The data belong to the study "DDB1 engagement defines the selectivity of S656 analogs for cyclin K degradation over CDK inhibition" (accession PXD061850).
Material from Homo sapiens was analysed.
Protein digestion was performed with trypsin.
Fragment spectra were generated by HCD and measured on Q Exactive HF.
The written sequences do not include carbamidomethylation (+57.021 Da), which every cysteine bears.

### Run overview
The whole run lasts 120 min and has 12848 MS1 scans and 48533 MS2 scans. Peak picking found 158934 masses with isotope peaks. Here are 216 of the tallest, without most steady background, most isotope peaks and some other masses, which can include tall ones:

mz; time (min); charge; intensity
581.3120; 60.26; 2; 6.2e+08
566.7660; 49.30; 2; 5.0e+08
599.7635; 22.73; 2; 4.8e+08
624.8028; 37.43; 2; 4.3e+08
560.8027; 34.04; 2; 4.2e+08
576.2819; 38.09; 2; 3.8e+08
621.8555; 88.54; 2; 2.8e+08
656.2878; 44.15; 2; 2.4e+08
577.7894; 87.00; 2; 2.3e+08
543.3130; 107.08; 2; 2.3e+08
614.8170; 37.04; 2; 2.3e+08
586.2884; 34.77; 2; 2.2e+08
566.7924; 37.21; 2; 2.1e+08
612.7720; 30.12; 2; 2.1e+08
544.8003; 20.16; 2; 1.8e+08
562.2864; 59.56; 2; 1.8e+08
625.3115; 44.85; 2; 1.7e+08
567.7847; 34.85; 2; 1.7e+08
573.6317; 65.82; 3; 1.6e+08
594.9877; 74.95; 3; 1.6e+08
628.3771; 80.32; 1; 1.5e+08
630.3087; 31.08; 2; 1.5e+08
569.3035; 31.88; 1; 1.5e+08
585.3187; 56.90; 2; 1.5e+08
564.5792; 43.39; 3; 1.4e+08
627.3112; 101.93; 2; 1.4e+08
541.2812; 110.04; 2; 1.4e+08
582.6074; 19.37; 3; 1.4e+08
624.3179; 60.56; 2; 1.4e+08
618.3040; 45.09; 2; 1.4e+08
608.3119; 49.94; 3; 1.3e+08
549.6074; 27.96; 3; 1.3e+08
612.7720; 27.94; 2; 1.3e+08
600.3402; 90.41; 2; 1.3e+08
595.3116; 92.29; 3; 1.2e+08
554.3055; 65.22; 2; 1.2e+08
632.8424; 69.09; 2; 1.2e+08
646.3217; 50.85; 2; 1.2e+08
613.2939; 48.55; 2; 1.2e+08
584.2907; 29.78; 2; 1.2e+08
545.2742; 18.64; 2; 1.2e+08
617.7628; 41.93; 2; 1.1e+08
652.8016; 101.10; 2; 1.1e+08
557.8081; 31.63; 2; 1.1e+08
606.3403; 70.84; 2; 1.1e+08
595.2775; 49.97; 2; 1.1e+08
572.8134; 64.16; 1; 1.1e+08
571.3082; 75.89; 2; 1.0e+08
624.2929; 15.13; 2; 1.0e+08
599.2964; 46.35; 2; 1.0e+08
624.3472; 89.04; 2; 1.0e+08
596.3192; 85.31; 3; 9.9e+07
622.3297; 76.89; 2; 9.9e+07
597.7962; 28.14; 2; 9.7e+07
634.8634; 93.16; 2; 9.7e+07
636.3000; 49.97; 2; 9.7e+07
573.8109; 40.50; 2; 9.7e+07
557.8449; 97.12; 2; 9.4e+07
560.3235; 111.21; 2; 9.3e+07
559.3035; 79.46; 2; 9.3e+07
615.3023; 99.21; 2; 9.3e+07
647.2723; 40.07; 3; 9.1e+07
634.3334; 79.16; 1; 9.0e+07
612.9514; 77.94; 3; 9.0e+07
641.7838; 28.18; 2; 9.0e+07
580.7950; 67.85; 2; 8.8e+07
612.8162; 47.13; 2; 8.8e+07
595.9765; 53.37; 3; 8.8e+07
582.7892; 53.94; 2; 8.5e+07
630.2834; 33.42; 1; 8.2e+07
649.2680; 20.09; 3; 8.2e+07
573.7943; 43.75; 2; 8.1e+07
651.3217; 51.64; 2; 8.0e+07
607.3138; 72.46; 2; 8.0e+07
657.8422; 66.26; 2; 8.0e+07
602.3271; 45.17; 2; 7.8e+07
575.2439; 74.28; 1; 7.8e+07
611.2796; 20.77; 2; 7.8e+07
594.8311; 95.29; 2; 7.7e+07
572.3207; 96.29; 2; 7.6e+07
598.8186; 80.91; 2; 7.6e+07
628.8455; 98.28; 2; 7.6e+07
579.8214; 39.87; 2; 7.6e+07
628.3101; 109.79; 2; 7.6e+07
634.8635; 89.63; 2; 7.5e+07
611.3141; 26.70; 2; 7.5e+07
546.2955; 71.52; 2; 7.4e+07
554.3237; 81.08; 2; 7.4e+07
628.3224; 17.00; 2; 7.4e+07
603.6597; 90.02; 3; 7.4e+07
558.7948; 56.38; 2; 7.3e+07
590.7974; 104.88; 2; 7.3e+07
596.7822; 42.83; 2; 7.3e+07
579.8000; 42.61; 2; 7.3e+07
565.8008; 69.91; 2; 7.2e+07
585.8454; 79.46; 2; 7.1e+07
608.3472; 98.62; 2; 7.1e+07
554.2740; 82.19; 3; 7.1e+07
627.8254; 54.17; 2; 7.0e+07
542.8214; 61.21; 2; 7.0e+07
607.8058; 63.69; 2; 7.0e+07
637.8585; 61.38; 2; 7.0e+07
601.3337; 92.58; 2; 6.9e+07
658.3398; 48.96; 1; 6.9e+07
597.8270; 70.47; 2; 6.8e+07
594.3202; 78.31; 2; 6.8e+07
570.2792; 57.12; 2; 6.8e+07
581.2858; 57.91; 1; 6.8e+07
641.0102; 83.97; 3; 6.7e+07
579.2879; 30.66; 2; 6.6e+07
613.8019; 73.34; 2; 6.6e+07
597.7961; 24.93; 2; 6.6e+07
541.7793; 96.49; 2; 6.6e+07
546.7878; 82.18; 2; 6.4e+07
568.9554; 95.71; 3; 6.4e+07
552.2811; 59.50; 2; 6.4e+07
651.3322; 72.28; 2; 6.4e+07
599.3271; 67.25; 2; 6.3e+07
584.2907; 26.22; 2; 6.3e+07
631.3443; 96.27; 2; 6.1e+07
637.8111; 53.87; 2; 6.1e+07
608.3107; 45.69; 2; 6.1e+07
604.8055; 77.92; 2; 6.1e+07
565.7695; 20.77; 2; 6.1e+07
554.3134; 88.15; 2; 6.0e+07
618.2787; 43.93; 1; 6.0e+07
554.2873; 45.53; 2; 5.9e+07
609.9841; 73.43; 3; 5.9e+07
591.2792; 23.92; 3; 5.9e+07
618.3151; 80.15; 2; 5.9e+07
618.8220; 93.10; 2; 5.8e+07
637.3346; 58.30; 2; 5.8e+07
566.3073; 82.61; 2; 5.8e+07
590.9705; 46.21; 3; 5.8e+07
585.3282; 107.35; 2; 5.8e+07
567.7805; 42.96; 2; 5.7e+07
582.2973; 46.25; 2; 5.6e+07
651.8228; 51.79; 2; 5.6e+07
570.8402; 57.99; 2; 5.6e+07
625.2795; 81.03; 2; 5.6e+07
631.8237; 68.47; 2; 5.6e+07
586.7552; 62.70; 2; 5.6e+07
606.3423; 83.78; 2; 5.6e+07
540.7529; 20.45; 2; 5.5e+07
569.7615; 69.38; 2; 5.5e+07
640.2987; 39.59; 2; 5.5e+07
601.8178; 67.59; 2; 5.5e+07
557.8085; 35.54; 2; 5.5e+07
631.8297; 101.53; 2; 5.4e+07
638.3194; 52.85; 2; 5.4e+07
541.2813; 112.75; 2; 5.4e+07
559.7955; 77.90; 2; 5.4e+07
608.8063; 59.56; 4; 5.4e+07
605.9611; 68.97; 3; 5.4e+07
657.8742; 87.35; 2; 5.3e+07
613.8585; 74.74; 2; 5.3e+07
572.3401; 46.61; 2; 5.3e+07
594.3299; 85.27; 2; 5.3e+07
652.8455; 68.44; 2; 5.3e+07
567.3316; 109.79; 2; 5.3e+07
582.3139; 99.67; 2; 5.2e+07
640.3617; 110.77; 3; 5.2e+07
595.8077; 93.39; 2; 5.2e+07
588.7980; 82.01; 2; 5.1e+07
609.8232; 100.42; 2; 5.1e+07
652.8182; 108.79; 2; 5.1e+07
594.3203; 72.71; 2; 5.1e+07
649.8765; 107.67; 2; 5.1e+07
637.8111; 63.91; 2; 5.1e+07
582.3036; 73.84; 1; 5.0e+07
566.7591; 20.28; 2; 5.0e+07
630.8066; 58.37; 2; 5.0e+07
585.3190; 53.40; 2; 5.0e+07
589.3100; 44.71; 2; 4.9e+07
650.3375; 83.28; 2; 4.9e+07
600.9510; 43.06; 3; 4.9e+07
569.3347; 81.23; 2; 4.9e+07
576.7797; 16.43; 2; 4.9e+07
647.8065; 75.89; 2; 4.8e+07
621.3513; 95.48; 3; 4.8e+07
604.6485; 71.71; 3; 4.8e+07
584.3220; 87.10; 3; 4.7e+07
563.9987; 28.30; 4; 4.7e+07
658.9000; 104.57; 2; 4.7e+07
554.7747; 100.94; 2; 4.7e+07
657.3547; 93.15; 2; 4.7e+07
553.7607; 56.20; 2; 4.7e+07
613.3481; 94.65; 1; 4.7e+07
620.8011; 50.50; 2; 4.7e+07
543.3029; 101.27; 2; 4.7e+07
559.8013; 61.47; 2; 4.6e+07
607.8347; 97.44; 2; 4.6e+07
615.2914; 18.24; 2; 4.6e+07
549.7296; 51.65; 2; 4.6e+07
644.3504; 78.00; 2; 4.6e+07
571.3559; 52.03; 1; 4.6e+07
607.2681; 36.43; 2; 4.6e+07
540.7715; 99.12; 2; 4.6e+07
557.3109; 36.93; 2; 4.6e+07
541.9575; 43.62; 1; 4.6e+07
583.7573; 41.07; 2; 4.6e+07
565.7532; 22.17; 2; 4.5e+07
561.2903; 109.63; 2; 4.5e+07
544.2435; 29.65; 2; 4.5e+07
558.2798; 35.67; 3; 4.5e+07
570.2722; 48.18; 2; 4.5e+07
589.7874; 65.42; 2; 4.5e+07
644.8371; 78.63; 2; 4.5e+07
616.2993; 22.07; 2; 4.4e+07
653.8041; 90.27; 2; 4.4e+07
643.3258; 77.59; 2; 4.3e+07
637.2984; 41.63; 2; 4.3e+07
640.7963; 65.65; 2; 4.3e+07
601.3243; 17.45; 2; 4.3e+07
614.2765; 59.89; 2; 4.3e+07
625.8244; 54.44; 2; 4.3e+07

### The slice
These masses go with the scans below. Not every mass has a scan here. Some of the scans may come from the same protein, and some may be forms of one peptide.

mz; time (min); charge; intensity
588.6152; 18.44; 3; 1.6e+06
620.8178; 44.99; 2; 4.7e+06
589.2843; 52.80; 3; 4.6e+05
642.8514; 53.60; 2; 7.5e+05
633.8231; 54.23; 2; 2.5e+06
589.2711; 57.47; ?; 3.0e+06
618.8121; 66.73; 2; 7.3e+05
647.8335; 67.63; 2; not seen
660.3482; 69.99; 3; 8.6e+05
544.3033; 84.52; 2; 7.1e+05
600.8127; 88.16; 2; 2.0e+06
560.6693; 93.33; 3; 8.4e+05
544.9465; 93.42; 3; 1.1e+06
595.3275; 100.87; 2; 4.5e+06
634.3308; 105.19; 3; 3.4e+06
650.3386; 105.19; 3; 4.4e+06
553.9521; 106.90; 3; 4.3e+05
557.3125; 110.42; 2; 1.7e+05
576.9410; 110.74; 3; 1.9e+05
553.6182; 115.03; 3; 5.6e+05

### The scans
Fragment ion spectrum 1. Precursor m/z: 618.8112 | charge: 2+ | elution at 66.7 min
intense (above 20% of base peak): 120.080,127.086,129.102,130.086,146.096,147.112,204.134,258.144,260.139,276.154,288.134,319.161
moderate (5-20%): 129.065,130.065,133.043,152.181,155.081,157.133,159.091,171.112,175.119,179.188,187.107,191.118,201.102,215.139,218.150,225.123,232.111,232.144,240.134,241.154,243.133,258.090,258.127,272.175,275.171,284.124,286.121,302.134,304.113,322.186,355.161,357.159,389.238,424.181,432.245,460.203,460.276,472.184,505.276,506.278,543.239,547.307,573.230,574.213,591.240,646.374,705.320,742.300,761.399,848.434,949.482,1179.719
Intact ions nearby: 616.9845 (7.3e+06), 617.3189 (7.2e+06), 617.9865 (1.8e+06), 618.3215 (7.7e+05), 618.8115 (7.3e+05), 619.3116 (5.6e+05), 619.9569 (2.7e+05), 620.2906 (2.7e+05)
Peaks accounted for: y1 +K 147.112; y2 +E 276.154; y3 +I 389.238; y4 +A 460.276; y5 +S 547.307; y6 +V 646.374; y7 +D 761.399; y8 +S 848.434; y9 +T 949.482; b2 +[Delta:H(2)C(2)]-FN 288.134; b5 +TSD 591.240; y1-18 129.102; y1-17 130.086; y2-18 258.144; b5-18 573.230; b5-17 574.213; a1 146.096; a2 260.139; int. VS 187.107; int. IE-28 215.139; int. IE-18 225.123; int. IE 243.133; int. SDV-18 284.124; int. SDV 302.134; int. TSD 304.113; imm(F) 120.080
Likeliest peptide: [Delta:H(2)C(2)]-FNTSDVSAIEK
P(correct): 90%
Alternatives: none in contention

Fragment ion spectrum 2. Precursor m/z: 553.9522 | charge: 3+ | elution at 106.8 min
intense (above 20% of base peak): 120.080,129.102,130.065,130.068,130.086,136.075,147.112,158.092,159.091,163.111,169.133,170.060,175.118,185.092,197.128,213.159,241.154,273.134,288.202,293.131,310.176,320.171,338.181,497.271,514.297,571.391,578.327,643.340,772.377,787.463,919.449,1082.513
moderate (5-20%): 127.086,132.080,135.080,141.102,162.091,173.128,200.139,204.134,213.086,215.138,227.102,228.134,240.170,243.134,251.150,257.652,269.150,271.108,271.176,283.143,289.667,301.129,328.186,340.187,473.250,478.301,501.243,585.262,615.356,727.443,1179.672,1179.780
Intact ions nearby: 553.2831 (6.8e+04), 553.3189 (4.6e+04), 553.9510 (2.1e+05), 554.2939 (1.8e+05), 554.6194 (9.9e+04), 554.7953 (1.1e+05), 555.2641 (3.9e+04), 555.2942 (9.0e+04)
Peaks accounted for: y1 +R 175.118; y2 +L 288.202; y4 +PE 514.297; y4^2 257.652; y5 +E 643.340; y6 +E 772.377; y7 +F 919.449; y8 +Y 1082.513; b2 +[Delta:H(2)C(2)]-TL 241.154; b3 +S 328.186; b5 +LH 578.327; b5^2 289.667; y1-17 158.092; y2-17 271.176; y4-17 497.271; b3-18 310.176; a2 213.159; int. EL-28 215.138; int. EP 227.102; int. EL 243.134; int. LH 251.150; int. HY-28 273.134; int. HY 301.129; int. SLH-18 320.171; int. SLH 338.181; int. PEL 340.187; int. SLHY 501.243; imm(F) 120.080; imm(Y) 136.075
Likeliest peptide: [Delta:H(2)C(2)]-TLSLHYFEEPELR
P(correct): 85%
Alternatives: none in contention

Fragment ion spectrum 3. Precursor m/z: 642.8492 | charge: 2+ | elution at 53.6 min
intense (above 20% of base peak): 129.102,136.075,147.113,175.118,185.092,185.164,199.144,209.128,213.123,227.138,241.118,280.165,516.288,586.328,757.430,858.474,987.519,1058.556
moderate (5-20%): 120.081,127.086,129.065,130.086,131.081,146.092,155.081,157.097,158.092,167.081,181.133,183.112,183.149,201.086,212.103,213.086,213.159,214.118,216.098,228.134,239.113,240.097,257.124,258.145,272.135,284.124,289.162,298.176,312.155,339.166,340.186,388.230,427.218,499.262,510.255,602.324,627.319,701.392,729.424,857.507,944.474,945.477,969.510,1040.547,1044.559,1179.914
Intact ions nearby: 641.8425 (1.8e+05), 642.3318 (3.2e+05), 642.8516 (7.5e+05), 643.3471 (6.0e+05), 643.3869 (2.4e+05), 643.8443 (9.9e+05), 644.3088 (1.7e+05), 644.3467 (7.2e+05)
Peaks accounted for: y1 +R 175.118; y2 +N 289.162; y3 +V 388.230; y4 +Q 516.288; y6 +LQ 757.430; y7 +T 858.474; y8 +E 987.519; y9 +A 1058.556; b2 +[Delta:H(2)C(2)]-LS 227.138; b3 +A 298.176; b4 +E 427.218; y1-17 158.092; y2-17 272.135; y4-17 499.262; y5-17 627.319; y8-18 969.510; y9-18 1040.547; b2-18 209.128; b3-18 280.165; b5-18 510.255; a2 199.144; int. AE 201.086; int. VN 214.118; int. QV 228.134; int. QQ 257.124
Likeliest peptide: [Delta:H(2)C(2)]-LSAETLQQVNR
P(correct): 85%
Alternatives: none in contention

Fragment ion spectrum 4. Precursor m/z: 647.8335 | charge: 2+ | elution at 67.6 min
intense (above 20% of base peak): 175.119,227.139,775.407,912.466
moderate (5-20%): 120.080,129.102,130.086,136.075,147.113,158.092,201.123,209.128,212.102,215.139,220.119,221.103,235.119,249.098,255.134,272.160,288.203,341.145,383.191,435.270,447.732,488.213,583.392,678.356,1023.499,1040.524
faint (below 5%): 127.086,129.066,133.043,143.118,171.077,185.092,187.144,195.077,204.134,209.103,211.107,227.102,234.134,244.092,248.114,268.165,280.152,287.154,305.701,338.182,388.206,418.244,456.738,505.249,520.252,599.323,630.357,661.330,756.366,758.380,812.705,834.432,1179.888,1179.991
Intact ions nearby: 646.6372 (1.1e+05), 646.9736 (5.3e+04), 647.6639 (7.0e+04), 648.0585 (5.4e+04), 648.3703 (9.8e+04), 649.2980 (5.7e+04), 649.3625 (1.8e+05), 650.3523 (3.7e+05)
Peaks accounted for: y1 +R 175.119; y2 +I 288.203; y3 +F 435.270; y5 +NE 678.356; y6 +P 775.407; y6^2 388.206; y7 +H 912.466; y7^2 456.738; y8 +Q 1040.524; b2 +[Delta:H(2)C(2)]-DL 255.134; b3 +Q 383.191; b4 +H 520.252; y1-17 158.092; y3-17 418.244; y5-17 661.330; y6-17 758.380; y7-18^2 447.732; y8-17 1023.499; a2 227.139; int. PN 212.102; int. HP 235.119; int. NE 244.092; int. PNE 341.145; int. PNEF 488.213; imm(F) 120.080
Likeliest peptide: [Delta:H(2)C(2)]-DLQHPNEFIR
P(correct): 90%
Alternatives: none in contention

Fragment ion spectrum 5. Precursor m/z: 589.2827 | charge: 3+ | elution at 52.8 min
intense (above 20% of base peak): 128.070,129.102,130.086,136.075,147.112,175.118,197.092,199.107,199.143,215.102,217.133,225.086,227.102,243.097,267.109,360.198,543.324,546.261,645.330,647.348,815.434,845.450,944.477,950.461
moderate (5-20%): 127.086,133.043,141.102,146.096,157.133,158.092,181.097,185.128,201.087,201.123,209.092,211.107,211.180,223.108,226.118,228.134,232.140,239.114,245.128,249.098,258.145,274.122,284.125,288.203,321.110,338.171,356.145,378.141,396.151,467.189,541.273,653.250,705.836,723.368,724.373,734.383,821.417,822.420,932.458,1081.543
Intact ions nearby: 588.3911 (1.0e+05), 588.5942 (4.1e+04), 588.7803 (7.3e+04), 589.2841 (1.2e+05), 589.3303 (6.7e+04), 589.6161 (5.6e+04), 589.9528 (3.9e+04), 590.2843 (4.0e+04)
Peaks accounted for: y1 +R 175.118; y3 +GQ 360.198; y5 +GE 546.261; y6 +V 645.330; y8 +GL 815.434; y9 +E 944.477; y10 +H 1081.543; y10^2 541.273; y13^2 +AEE 705.836; b2 +[Delta:H(2)C(2)]-ES 243.097; y1-17 158.092; b2-18 225.086; b3-18 338.171; a1 128.070; a2 215.102; int. EEH-18 378.141; int. EEH 396.151; int. AEEH 467.189
Likeliest peptide: [Delta:H(2)C(2)]-ESLAEEHEGLVGEGQR
P(correct): 90%
Alternatives: none in contention

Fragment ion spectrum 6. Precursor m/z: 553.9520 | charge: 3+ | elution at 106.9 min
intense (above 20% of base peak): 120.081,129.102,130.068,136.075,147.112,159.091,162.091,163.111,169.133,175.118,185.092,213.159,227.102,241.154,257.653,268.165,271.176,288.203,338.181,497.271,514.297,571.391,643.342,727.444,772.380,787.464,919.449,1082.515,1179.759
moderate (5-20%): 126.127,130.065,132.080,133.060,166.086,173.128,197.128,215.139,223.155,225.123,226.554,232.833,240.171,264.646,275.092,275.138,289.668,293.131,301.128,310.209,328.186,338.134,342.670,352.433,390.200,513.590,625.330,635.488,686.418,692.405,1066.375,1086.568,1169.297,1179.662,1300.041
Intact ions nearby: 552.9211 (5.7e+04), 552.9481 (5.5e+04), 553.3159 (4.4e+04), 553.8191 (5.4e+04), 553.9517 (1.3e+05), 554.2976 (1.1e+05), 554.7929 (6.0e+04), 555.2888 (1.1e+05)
The same precursor as scan 2 and at about the same time. Shared peaks include scan 2's y1, y2, y4, y4^2, y5, y6, y7 and y8.
Peaks accounted for: y1 +R 175.118; y2 +L 288.203; y4 +PE 514.297; y4^2 257.653; y5 +E 643.342; y6 +E 772.380; y7 +F 919.449; y8 +Y 1082.515; b2 +[Delta:H(2)C(2)]-TL 241.154; b3 +S 328.186; b5^2 +LH 289.668; y2-17 271.176; y4-17 497.271; y5-18 625.330; a2 213.159; int. EP 227.102; int. HY 301.128; int. SLH 338.181; imm(F) 120.081; imm(Y) 136.075
Likeliest peptide: [Delta:H(2)C(2)]-TLSLHYFEEPELR
P(correct): 85%
Alternatives: none in contention

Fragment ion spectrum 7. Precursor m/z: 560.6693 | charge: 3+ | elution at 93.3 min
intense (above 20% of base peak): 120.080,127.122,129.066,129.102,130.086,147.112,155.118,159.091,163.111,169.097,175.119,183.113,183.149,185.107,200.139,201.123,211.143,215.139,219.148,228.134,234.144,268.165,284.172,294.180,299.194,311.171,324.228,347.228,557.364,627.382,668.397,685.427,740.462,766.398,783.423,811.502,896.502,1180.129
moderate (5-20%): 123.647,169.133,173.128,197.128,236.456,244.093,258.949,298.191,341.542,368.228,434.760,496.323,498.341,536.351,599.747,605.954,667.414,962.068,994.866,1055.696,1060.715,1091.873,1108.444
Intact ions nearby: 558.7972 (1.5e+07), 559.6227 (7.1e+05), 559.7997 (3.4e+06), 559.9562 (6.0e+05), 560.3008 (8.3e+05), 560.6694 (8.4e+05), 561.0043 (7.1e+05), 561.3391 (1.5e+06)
Peaks accounted for: y1 +K 147.112; y2 +S 234.144; y3 +I 347.228; y5 +PI 557.364; y6 +Q 685.427; b1 +[Delta:H(2)C(2)]-K 155.118; b6 783.423; b7 +I 896.502; y1-18 129.102; y1-17 130.086; y6-18 667.414; y6-17 668.397; b6-17 766.398; a1 127.122; int. PII 324.228
Likeliest peptide: [Delta:H(2)C(2)]-KKELEEIVQPIISK
P(correct): 80%
Alternatives: none in contention

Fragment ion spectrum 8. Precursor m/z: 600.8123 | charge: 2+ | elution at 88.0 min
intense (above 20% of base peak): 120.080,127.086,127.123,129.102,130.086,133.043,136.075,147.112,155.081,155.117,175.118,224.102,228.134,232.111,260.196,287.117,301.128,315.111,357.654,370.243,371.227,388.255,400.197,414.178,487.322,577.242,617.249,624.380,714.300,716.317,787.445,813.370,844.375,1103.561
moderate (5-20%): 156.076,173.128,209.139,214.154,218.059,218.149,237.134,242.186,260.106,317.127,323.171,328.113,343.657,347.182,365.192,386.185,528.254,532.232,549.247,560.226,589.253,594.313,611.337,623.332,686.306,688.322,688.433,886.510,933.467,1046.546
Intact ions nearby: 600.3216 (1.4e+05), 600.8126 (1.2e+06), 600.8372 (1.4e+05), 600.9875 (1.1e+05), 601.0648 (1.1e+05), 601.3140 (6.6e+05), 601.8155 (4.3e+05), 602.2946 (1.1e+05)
Peaks accounted for: y1 +K 147.112; y2 +L 260.196; y3 +Q 388.255; y4 +V 487.322; y5 +H 624.380; y6 +Y 787.445; y7 +V 886.510; y8 +C 1046.546; y9 +G 1103.561; b2 +PG 155.081; b3 +C 315.111; b4 +V 414.178; b5 +Y 577.242; b6 +H 714.300; b6^2 357.654; b7 +V 813.370; y1-18 129.102; y1-17 130.086; y2-18 242.186; y3-18 370.243; y3-17 371.227; a2 127.086; a3 287.117; a4 386.185; a5 549.247; a6 686.306; int. HV-28 209.139; int. GC 218.059; int. VQ 228.134; int. CV-28 232.111; int. HV 237.134; int. CV 260.106; int. YH 301.128; int. GCV 317.127; int. HVQ 365.192; int. VYH 400.197; int. YHVQ 528.254; int. CVYH 560.226; imm(C(cam)) 133.043; imm(Y) 136.075
Likeliest peptide: PGCVYHVQLK
P(correct): 99%
Alternatives: none in contention

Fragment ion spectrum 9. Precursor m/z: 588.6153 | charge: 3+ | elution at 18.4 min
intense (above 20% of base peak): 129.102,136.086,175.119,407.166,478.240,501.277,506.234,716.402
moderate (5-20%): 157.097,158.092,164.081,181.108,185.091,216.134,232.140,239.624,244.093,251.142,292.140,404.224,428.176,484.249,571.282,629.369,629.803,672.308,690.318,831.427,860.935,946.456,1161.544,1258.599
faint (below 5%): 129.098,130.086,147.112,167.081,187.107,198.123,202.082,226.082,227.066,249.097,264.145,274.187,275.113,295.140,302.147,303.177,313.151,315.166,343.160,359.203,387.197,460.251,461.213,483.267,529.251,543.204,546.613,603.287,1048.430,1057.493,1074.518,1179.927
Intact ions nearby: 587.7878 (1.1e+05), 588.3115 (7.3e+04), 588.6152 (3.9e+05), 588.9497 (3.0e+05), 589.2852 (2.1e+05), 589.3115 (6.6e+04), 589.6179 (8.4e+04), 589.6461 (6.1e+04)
Peaks accounted for: y1 +R 175.119; y2 +Q 303.177; y3 +T 404.224; y4 +P 501.277; y4^2 251.142; y5 +K 629.369; y6 +S 716.402; y7 +D 831.427; y8 +D 946.456; y9 +Q 1074.518; y10 +S 1161.544; y11 +P 1258.599; y11^2 629.803; b1 +[Delta:H(2)C(2)]-H 164.081; b2 +Q 292.140; b3 +D 407.166; b4 +V 506.234; b5 +P 603.287; b5^2 302.147; b6 +S 690.318; b9 +QDD 1048.430; y1-17 158.092; y3-17 387.197; y4-18 483.267; y4-17 484.249; y9-17 1057.493; y9-17^2 529.251; b2-17 275.113; b6-18 672.308; a1 136.086; a2 264.145; a4 478.240; int. PS-28 157.097; int. PS-18 167.081; int. PS 185.091; int. SK-18 198.123; int. SK 216.134; int. QD 244.093; int. PSQ-18 295.140; int. PSQ 313.151; int. QDV 343.160; int. PSQD 428.176; int. PSQDD 543.204
Likeliest peptide: [Delta:H(2)C(2)]-HQDVPSQDDSKPTQR
P(correct): 90%
Alternatives: none in contention

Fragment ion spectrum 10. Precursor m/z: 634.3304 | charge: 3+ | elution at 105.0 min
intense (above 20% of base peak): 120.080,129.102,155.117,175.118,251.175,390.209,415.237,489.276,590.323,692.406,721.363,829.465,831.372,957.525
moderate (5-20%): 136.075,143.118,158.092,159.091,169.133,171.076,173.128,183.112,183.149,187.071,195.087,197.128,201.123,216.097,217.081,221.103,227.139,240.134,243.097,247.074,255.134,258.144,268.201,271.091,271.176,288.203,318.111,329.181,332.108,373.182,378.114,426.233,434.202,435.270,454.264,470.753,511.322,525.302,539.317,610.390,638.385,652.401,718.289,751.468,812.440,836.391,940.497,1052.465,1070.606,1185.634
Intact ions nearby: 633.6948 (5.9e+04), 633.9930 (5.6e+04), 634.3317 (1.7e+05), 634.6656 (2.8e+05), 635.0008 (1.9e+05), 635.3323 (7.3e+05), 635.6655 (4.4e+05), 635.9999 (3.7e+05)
Peaks accounted for: y1 +R 175.118; b3 +GAS 216.097; b4 +L 329.181; b8 829.465; b8^2 415.237; b9 +Q 957.525; y1-17 158.092; y13-18^2 721.363; b8-17 812.440; b9-17 940.497; b9-17^2 470.753; imm(W) 159.091
Likeliest peptide: GASLLCVKQPEGGVGWSR
P(correct): 45%
Alternatives: none in contention

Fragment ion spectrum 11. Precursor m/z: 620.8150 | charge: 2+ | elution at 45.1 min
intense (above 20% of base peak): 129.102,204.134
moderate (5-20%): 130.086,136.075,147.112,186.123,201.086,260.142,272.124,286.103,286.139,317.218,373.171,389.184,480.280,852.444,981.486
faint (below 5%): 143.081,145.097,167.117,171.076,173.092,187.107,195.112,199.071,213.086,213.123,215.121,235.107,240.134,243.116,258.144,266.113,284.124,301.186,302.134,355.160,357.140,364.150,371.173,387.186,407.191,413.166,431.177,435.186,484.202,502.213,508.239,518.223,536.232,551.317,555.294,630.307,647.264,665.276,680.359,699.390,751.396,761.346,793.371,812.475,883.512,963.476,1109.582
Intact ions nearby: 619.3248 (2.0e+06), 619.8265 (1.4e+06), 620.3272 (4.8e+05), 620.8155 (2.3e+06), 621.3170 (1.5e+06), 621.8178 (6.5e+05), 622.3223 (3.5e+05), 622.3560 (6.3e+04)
Peaks accounted for: y1 +K 147.112; y2 +G 204.134; y3 +L 317.218; y4 +Y 480.280; y5 +A 551.317; y6 +E 680.359; y7 +A 751.396; y8 +T 852.444; y9 +E 981.486; y10 +K 1109.582; y10^2 555.294; b2 +MK 260.142; b3 +E 389.184; b7 761.346; y1-18 129.102; y1-17 130.086; y2-18 186.123; y2-17 187.107; y9-18 963.476; b2-17 243.116; b3-18 371.173; int. AEA 272.124; int. ETA-18 284.124; int. ETA 302.134; int. EAY 364.150; int. TAEA 373.171; int. ETAE 431.177; int. AEAY 435.186; imm(Y) 136.075
Likeliest peptide: MKETAEAYLGK
P(correct): 99%
Alternatives: none in contention

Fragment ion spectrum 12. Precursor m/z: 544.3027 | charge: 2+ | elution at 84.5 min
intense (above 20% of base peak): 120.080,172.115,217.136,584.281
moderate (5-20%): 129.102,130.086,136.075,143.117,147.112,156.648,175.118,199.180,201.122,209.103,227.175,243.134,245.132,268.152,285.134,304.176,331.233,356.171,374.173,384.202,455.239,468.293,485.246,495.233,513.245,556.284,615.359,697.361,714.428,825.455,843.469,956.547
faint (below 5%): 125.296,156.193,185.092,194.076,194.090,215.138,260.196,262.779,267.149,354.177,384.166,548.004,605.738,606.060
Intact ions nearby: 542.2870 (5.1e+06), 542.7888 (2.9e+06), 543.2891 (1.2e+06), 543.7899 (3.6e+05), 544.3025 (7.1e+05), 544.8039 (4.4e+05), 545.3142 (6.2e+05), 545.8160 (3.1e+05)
Peaks accounted for: y1 +K 147.112; y2 +I 260.196; y3 +A 331.233; y4 +H 468.293; y5 +F 615.359; y6 +V 714.428; y7 +E 843.469; y8 +L 956.547; b2 +ML 245.132; b3 +E 374.173; y1-18 129.102; y1-17 130.086; y7-18 825.455; a2 217.136; int. HA 209.103; int. LE-28 215.138; int. LE 243.134; int. FH 285.134; int. FHA 356.171; int. VFH 384.202; int. VFHA 455.239; int. EVFH 513.245; imm(F) 120.080
Likeliest peptide: MLEVFHAIK
P(correct): 99%
Alternatives: none in contention

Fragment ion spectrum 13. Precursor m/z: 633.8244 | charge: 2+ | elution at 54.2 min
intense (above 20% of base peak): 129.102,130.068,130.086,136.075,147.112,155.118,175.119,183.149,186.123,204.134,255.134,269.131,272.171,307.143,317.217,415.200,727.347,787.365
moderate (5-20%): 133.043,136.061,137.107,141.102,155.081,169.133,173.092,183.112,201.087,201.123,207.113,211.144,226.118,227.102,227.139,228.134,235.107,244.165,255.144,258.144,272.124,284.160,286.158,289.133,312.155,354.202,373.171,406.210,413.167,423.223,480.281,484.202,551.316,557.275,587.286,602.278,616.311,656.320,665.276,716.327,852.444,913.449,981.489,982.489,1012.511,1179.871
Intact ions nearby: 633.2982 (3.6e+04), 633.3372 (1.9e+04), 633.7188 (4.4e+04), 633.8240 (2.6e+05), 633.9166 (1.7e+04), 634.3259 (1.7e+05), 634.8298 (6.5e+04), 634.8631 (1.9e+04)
Relative to scan 11, this peptide measures about 26.02 Da heavier. Recurring here: that scan's y1, y2, y3, y4, y5, y8 and y9. Moved by the same mass: scan 11's b2 to 286.158, b3 to 415.200, b7 to 787.365.
Peaks accounted for: y1 +K 147.112; y2 +G 204.134; y3 +L 317.217; y4 +Y 480.281; y5 +A 551.316; y8 +TAE 852.444; y9 +E 981.489; b2 +[Delta:H(2)C(2)]-MK 286.158; b3 +E 415.200; b5 +TA 587.286; b6 +E 716.327; b7 +A 787.365; y1-18 129.102; y1-17 130.086; y2-18 186.123; b2-17 269.131; a1 130.068; int. TA-18 155.081; int. TA 173.092; int. AE 201.087; int. AY-28 207.113; int. AY 235.107; int. KE 258.144; int. AEA 272.124; int. TAEA 373.171; imm(Y) 136.075
Likeliest peptide: [Delta:H(2)C(2)]-MKETAEAYLGK
P(correct): 90%
Alternatives: none in contention

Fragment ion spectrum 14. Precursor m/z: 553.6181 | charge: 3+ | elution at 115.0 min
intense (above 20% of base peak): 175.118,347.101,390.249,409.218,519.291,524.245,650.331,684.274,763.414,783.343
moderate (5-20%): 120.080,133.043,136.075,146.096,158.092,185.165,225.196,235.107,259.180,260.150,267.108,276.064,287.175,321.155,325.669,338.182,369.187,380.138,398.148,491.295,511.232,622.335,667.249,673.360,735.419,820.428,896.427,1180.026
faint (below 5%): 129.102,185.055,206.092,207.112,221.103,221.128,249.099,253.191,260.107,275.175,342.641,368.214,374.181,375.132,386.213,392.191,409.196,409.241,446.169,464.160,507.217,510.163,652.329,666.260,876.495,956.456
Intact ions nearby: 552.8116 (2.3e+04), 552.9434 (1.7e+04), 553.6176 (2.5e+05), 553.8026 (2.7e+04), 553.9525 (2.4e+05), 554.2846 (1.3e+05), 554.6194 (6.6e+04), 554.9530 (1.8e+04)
Peaks accounted for: y1 +R 175.118; y2 +Y 338.182; y3 +A 409.218; y4 +D 524.245; y5 +C 684.274; y5^2 342.641; y6 +V 783.343; y7 +L 896.427; b2 +[Delta:H(2)C(2)]-LL 253.191; b3 +H 390.249; b4 +E 519.291; b4^2 260.150; b5 +M 650.331; b5^2 325.669; b6 +I 763.414; b7 +L 876.495; y1-17 158.092; y2-17 321.155; y3-17 392.191; y4-17 507.217; y5-18 666.260; y5-17 667.249; b11-18^2 652.329; a2 225.196; a4 491.295; a5 622.335; a6 735.419; int. AY-28 207.112; int. AY 235.107; int. HE-18 249.099; int. VC 260.107; int. HE 267.108; int. CD 276.064; int. CDA 347.101; int. VCD 375.132; int. HEM-18 380.138; int. HEM 398.148; int. VCDA 446.169; int. CDAY 510.163; int. LHEM 511.232; imm(C(cam)) 133.043; imm(Y) 136.075
Likeliest peptide: [Delta:H(2)C(2)]-LLHEMILVCDAYR
P(correct): 90%
Alternatives: none in contention

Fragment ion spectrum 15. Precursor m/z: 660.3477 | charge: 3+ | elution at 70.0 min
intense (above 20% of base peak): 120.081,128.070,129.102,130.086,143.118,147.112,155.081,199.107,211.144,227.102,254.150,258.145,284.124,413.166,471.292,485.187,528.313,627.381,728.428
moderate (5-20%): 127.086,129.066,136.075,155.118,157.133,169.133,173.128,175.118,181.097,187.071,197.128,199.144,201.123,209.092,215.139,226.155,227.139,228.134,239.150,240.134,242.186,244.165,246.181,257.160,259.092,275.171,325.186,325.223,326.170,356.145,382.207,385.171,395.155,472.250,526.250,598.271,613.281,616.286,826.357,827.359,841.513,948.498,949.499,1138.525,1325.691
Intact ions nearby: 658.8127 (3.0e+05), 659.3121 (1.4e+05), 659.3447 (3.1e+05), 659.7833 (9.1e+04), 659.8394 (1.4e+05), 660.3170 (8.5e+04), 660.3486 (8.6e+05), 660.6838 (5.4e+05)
Peaks accounted for: y1 +K 147.112; y2 +Q 275.171; y4 +PV 471.292; y5 +G 528.313; y6 +V 627.381; y7 +T 728.428; y8 +I 841.513; y12 1325.691; b2 +[Delta:H(2)C(2)]-EA 227.102; b3 +G 284.124; b4 +E 413.166; b5 +L 526.250; b10 1138.525; y1-18 129.102; y1-17 130.086; y2-18 257.160; y2-17 258.145; b2-18 209.092; b4-18 395.155; a1 128.070; a2 199.107; a4 385.171; int. GP-28 127.086; int. AG 129.066; int. GP 155.081; int. PV-28 169.133; int. TV-28 173.128; int. GE 187.071; int. PV 197.128; int. TV 201.123; int. IT 215.139; int. KP 226.155; int. VQ 228.134; int. LK 242.186; int. VGP 254.150; int. EE 259.092; int. PVQ 325.186; int. PEE 356.145; int. GPVQ 382.207; int. PEEE 485.187; int. PEEEI 598.271
Likeliest peptide: [Delta:H(2)C(2)]-EAGELKPEEEITVGPVQK
P(correct): 90%
Alternatives: none in contention

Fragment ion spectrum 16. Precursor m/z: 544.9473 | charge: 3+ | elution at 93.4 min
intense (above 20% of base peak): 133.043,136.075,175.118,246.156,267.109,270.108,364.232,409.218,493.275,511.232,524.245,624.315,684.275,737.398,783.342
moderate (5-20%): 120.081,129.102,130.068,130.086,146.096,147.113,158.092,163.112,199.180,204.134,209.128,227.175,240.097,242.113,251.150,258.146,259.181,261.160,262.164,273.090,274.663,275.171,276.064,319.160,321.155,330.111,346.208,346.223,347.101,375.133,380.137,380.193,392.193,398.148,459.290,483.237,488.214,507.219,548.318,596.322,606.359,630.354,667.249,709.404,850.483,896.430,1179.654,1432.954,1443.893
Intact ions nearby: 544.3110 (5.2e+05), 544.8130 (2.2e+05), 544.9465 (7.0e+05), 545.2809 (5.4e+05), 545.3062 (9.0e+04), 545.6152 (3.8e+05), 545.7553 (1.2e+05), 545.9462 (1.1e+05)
Compared with scan 14, the neutral mass is about 26.01 Da lighter. The peaks in common include that scan's y1, y3, y4, y5, y6 and y7. Shifted by that mass: that scan's b2 to 227.175, b3 to 364.232, b4 to 493.275, b5 to 624.315, b6 to 737.398.
Peaks accounted for: y1 +R 175.118; y3 +AY 409.218; y4 +D 524.245; y5 +C 684.275; y6 +V 783.342; y7 +L 896.430; b2 +LL 227.175; b3 +H 364.232; b4 +E 493.275; b5 +M 624.315; b6 +I 737.398; b7 +L 850.483; y1-17 158.092; y2-17 321.155; y3-17 392.193; y4-17 507.219; y5-17 667.249; b3-18 346.223; a2 199.180; a5 596.322; a6 709.404; int. LH 251.150; int. HE 267.109; int. CD 276.064; int. CDA 347.101; int. VCD 375.133; int. HEM-18 380.137; int. LHE 380.193; int. HEM 398.148; int. LVCD 488.214; int. LHEM 511.232; imm(C(cam)) 133.043; imm(Y) 136.075
Likeliest peptide: LLHEMILVCDAYR
P(correct): 99%
Alternatives: none in contention

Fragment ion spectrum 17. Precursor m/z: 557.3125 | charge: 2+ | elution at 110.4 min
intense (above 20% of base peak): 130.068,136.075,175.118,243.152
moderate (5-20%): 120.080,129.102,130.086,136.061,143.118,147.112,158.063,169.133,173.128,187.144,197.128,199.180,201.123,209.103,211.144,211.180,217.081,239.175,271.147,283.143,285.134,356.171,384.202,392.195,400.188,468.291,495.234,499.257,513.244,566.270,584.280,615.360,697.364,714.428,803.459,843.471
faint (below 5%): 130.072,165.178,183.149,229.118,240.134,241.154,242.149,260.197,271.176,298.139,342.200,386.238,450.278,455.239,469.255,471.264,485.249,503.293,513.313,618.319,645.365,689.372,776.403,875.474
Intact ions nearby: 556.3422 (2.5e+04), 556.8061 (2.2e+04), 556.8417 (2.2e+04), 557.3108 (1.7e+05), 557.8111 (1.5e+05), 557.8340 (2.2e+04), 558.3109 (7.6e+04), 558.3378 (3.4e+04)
Relative to scan 12, the neutral mass is about 26.02 Da heavier. Shared peaks include that scan's y1, y2, y4, y5, y6 and y7. Moved by the same mass: that scan's b2 to 271.147, b3 to 400.188.
Peaks accounted for: y1 +K 147.112; y2 +I 260.197; y4 +HA 468.291; y5 +F 615.360; y6 +V 714.428; y7 +E 843.471; b1 +[Delta:H(2)C(2)]-M 158.063; b2 +L 271.147; b3 +E 400.188; b4 +V 499.257; b6^2 +FH 392.195; y1-18 129.102; y1-17 130.086; y4-18 450.278; a1 130.068; a2 243.152; a4 471.264; int. EV-28 201.123; int. HA 209.103; int. EV 229.118; int. FH 285.134; int. LEV 342.200; int. FHA 356.171; int. VFH 384.202; int. VFHA 455.239; int. FHAI 469.255; int. EVFH 513.244; imm(F) 120.080
Likeliest peptide: [Delta:H(2)C(2)]-MLEVFHAIK
P(correct): 90%
Alternatives: none in contention

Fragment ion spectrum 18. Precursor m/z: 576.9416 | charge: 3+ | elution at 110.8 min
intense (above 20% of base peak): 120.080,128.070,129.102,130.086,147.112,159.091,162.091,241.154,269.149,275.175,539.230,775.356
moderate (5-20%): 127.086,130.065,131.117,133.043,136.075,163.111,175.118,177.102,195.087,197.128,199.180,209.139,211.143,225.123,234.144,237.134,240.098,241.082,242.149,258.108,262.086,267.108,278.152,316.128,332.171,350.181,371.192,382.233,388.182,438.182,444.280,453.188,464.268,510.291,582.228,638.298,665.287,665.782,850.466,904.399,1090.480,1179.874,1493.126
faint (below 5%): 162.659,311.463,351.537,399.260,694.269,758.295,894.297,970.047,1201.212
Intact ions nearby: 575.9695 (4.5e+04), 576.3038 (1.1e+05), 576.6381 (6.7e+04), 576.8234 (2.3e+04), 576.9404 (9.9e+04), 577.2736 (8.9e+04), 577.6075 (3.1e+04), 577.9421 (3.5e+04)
Peaks accounted for: y1 +K 147.112; y2 +M 278.152; y3 +C 438.182; y4 +T 539.230; y5 +V 638.298; y6 +H 775.356; y6^2 388.182; y7 +E 904.399; y8 +W 1090.480; b2 +[Delta:H(2)C(2)]-IE 269.149; b3 +L 382.233; b4 +Q 510.291; y1-18 129.102; y1-17 130.086; y10-18^2 665.287; y10-17^2 665.782; a2 241.154; int. HV-28 209.139; int. HV 237.134; int. QE-18 240.098; int. LQ 242.149; int. QE 258.108; int. TC 262.086; int. EH 267.108; int. EW 316.128; int. ELQ 371.192; int. WEH 453.188; int. EWEH 582.228; imm(C(cam)) 133.043; imm(W) 159.091
Likeliest peptide: [Delta:H(2)C(2)]-IELQEWEHVTCMK
P(correct): 90%
Alternatives: none in contention

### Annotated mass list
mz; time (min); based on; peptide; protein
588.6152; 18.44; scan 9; [Delta:H(2)C(2)]-HQDVPSQDDSKPTQR; AASDHPPT
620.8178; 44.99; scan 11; MKETAEAYLGK; HSPA5
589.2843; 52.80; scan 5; [Delta:H(2)C(2)]-ESLAEEHEGLVGEGQR; CPSF1
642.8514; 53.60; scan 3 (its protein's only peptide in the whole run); [Delta:H(2)C(2)]-LSAETLQQVNR; PUS1 (rests on one peptide)
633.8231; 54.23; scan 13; [Delta:H(2)C(2)]-MKETAEAYLGK; HSPA5
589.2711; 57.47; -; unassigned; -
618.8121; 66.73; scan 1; [Delta:H(2)C(2)]-FNTSDVSAIEK; HK1
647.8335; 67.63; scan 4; [Delta:H(2)C(2)]-DLQHPNEFIR; COPB1
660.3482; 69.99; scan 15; [Delta:H(2)C(2)]-EAGELKPEEEITVGPVQK; COPB1
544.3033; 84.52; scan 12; MLEVFHAIK; COPB1
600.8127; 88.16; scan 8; PGCVYHVQLK; NOMO1 (or a close relative)
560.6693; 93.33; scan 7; [Delta:H(2)C(2)]-KKELEEIVQPIISK (uncertain); HSPA5, if the peptide is right
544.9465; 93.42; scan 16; LLHEMILVCDAYR; COPB1
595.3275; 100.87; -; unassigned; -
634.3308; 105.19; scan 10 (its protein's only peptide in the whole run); GASLLCVKQPEGGVGWSR (only a guess); CD248, if the peptide is right (rests on one peptide)
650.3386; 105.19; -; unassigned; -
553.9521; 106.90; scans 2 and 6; [Delta:H(2)C(2)]-TLSLHYFEEPELR; CPSF1
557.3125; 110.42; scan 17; [Delta:H(2)C(2)]-MLEVFHAIK; COPB1
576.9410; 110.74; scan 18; [Delta:H(2)C(2)]-IELQEWEHVTCMK; CPSF1
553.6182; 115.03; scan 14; [Delta:H(2)C(2)]-LLHEMILVCDAYR; COPB1

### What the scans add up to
- Scans 2, 5, 6 and 18: 3 peptides of Cleavage and polyadenylation specificity factor subunit 1 (CPSF1, Q10570). These scans cover residues 117-129, 167-182 and 1092-1104 of its 1443 residues.
- Scans 4, 12, 14, 15, 16 and 17: 4 peptides of Coatomer subunit beta (COPB1, P53618). These scans cover residues 94-106, 108-117, 442-450 and 496-513 of its 953 residues.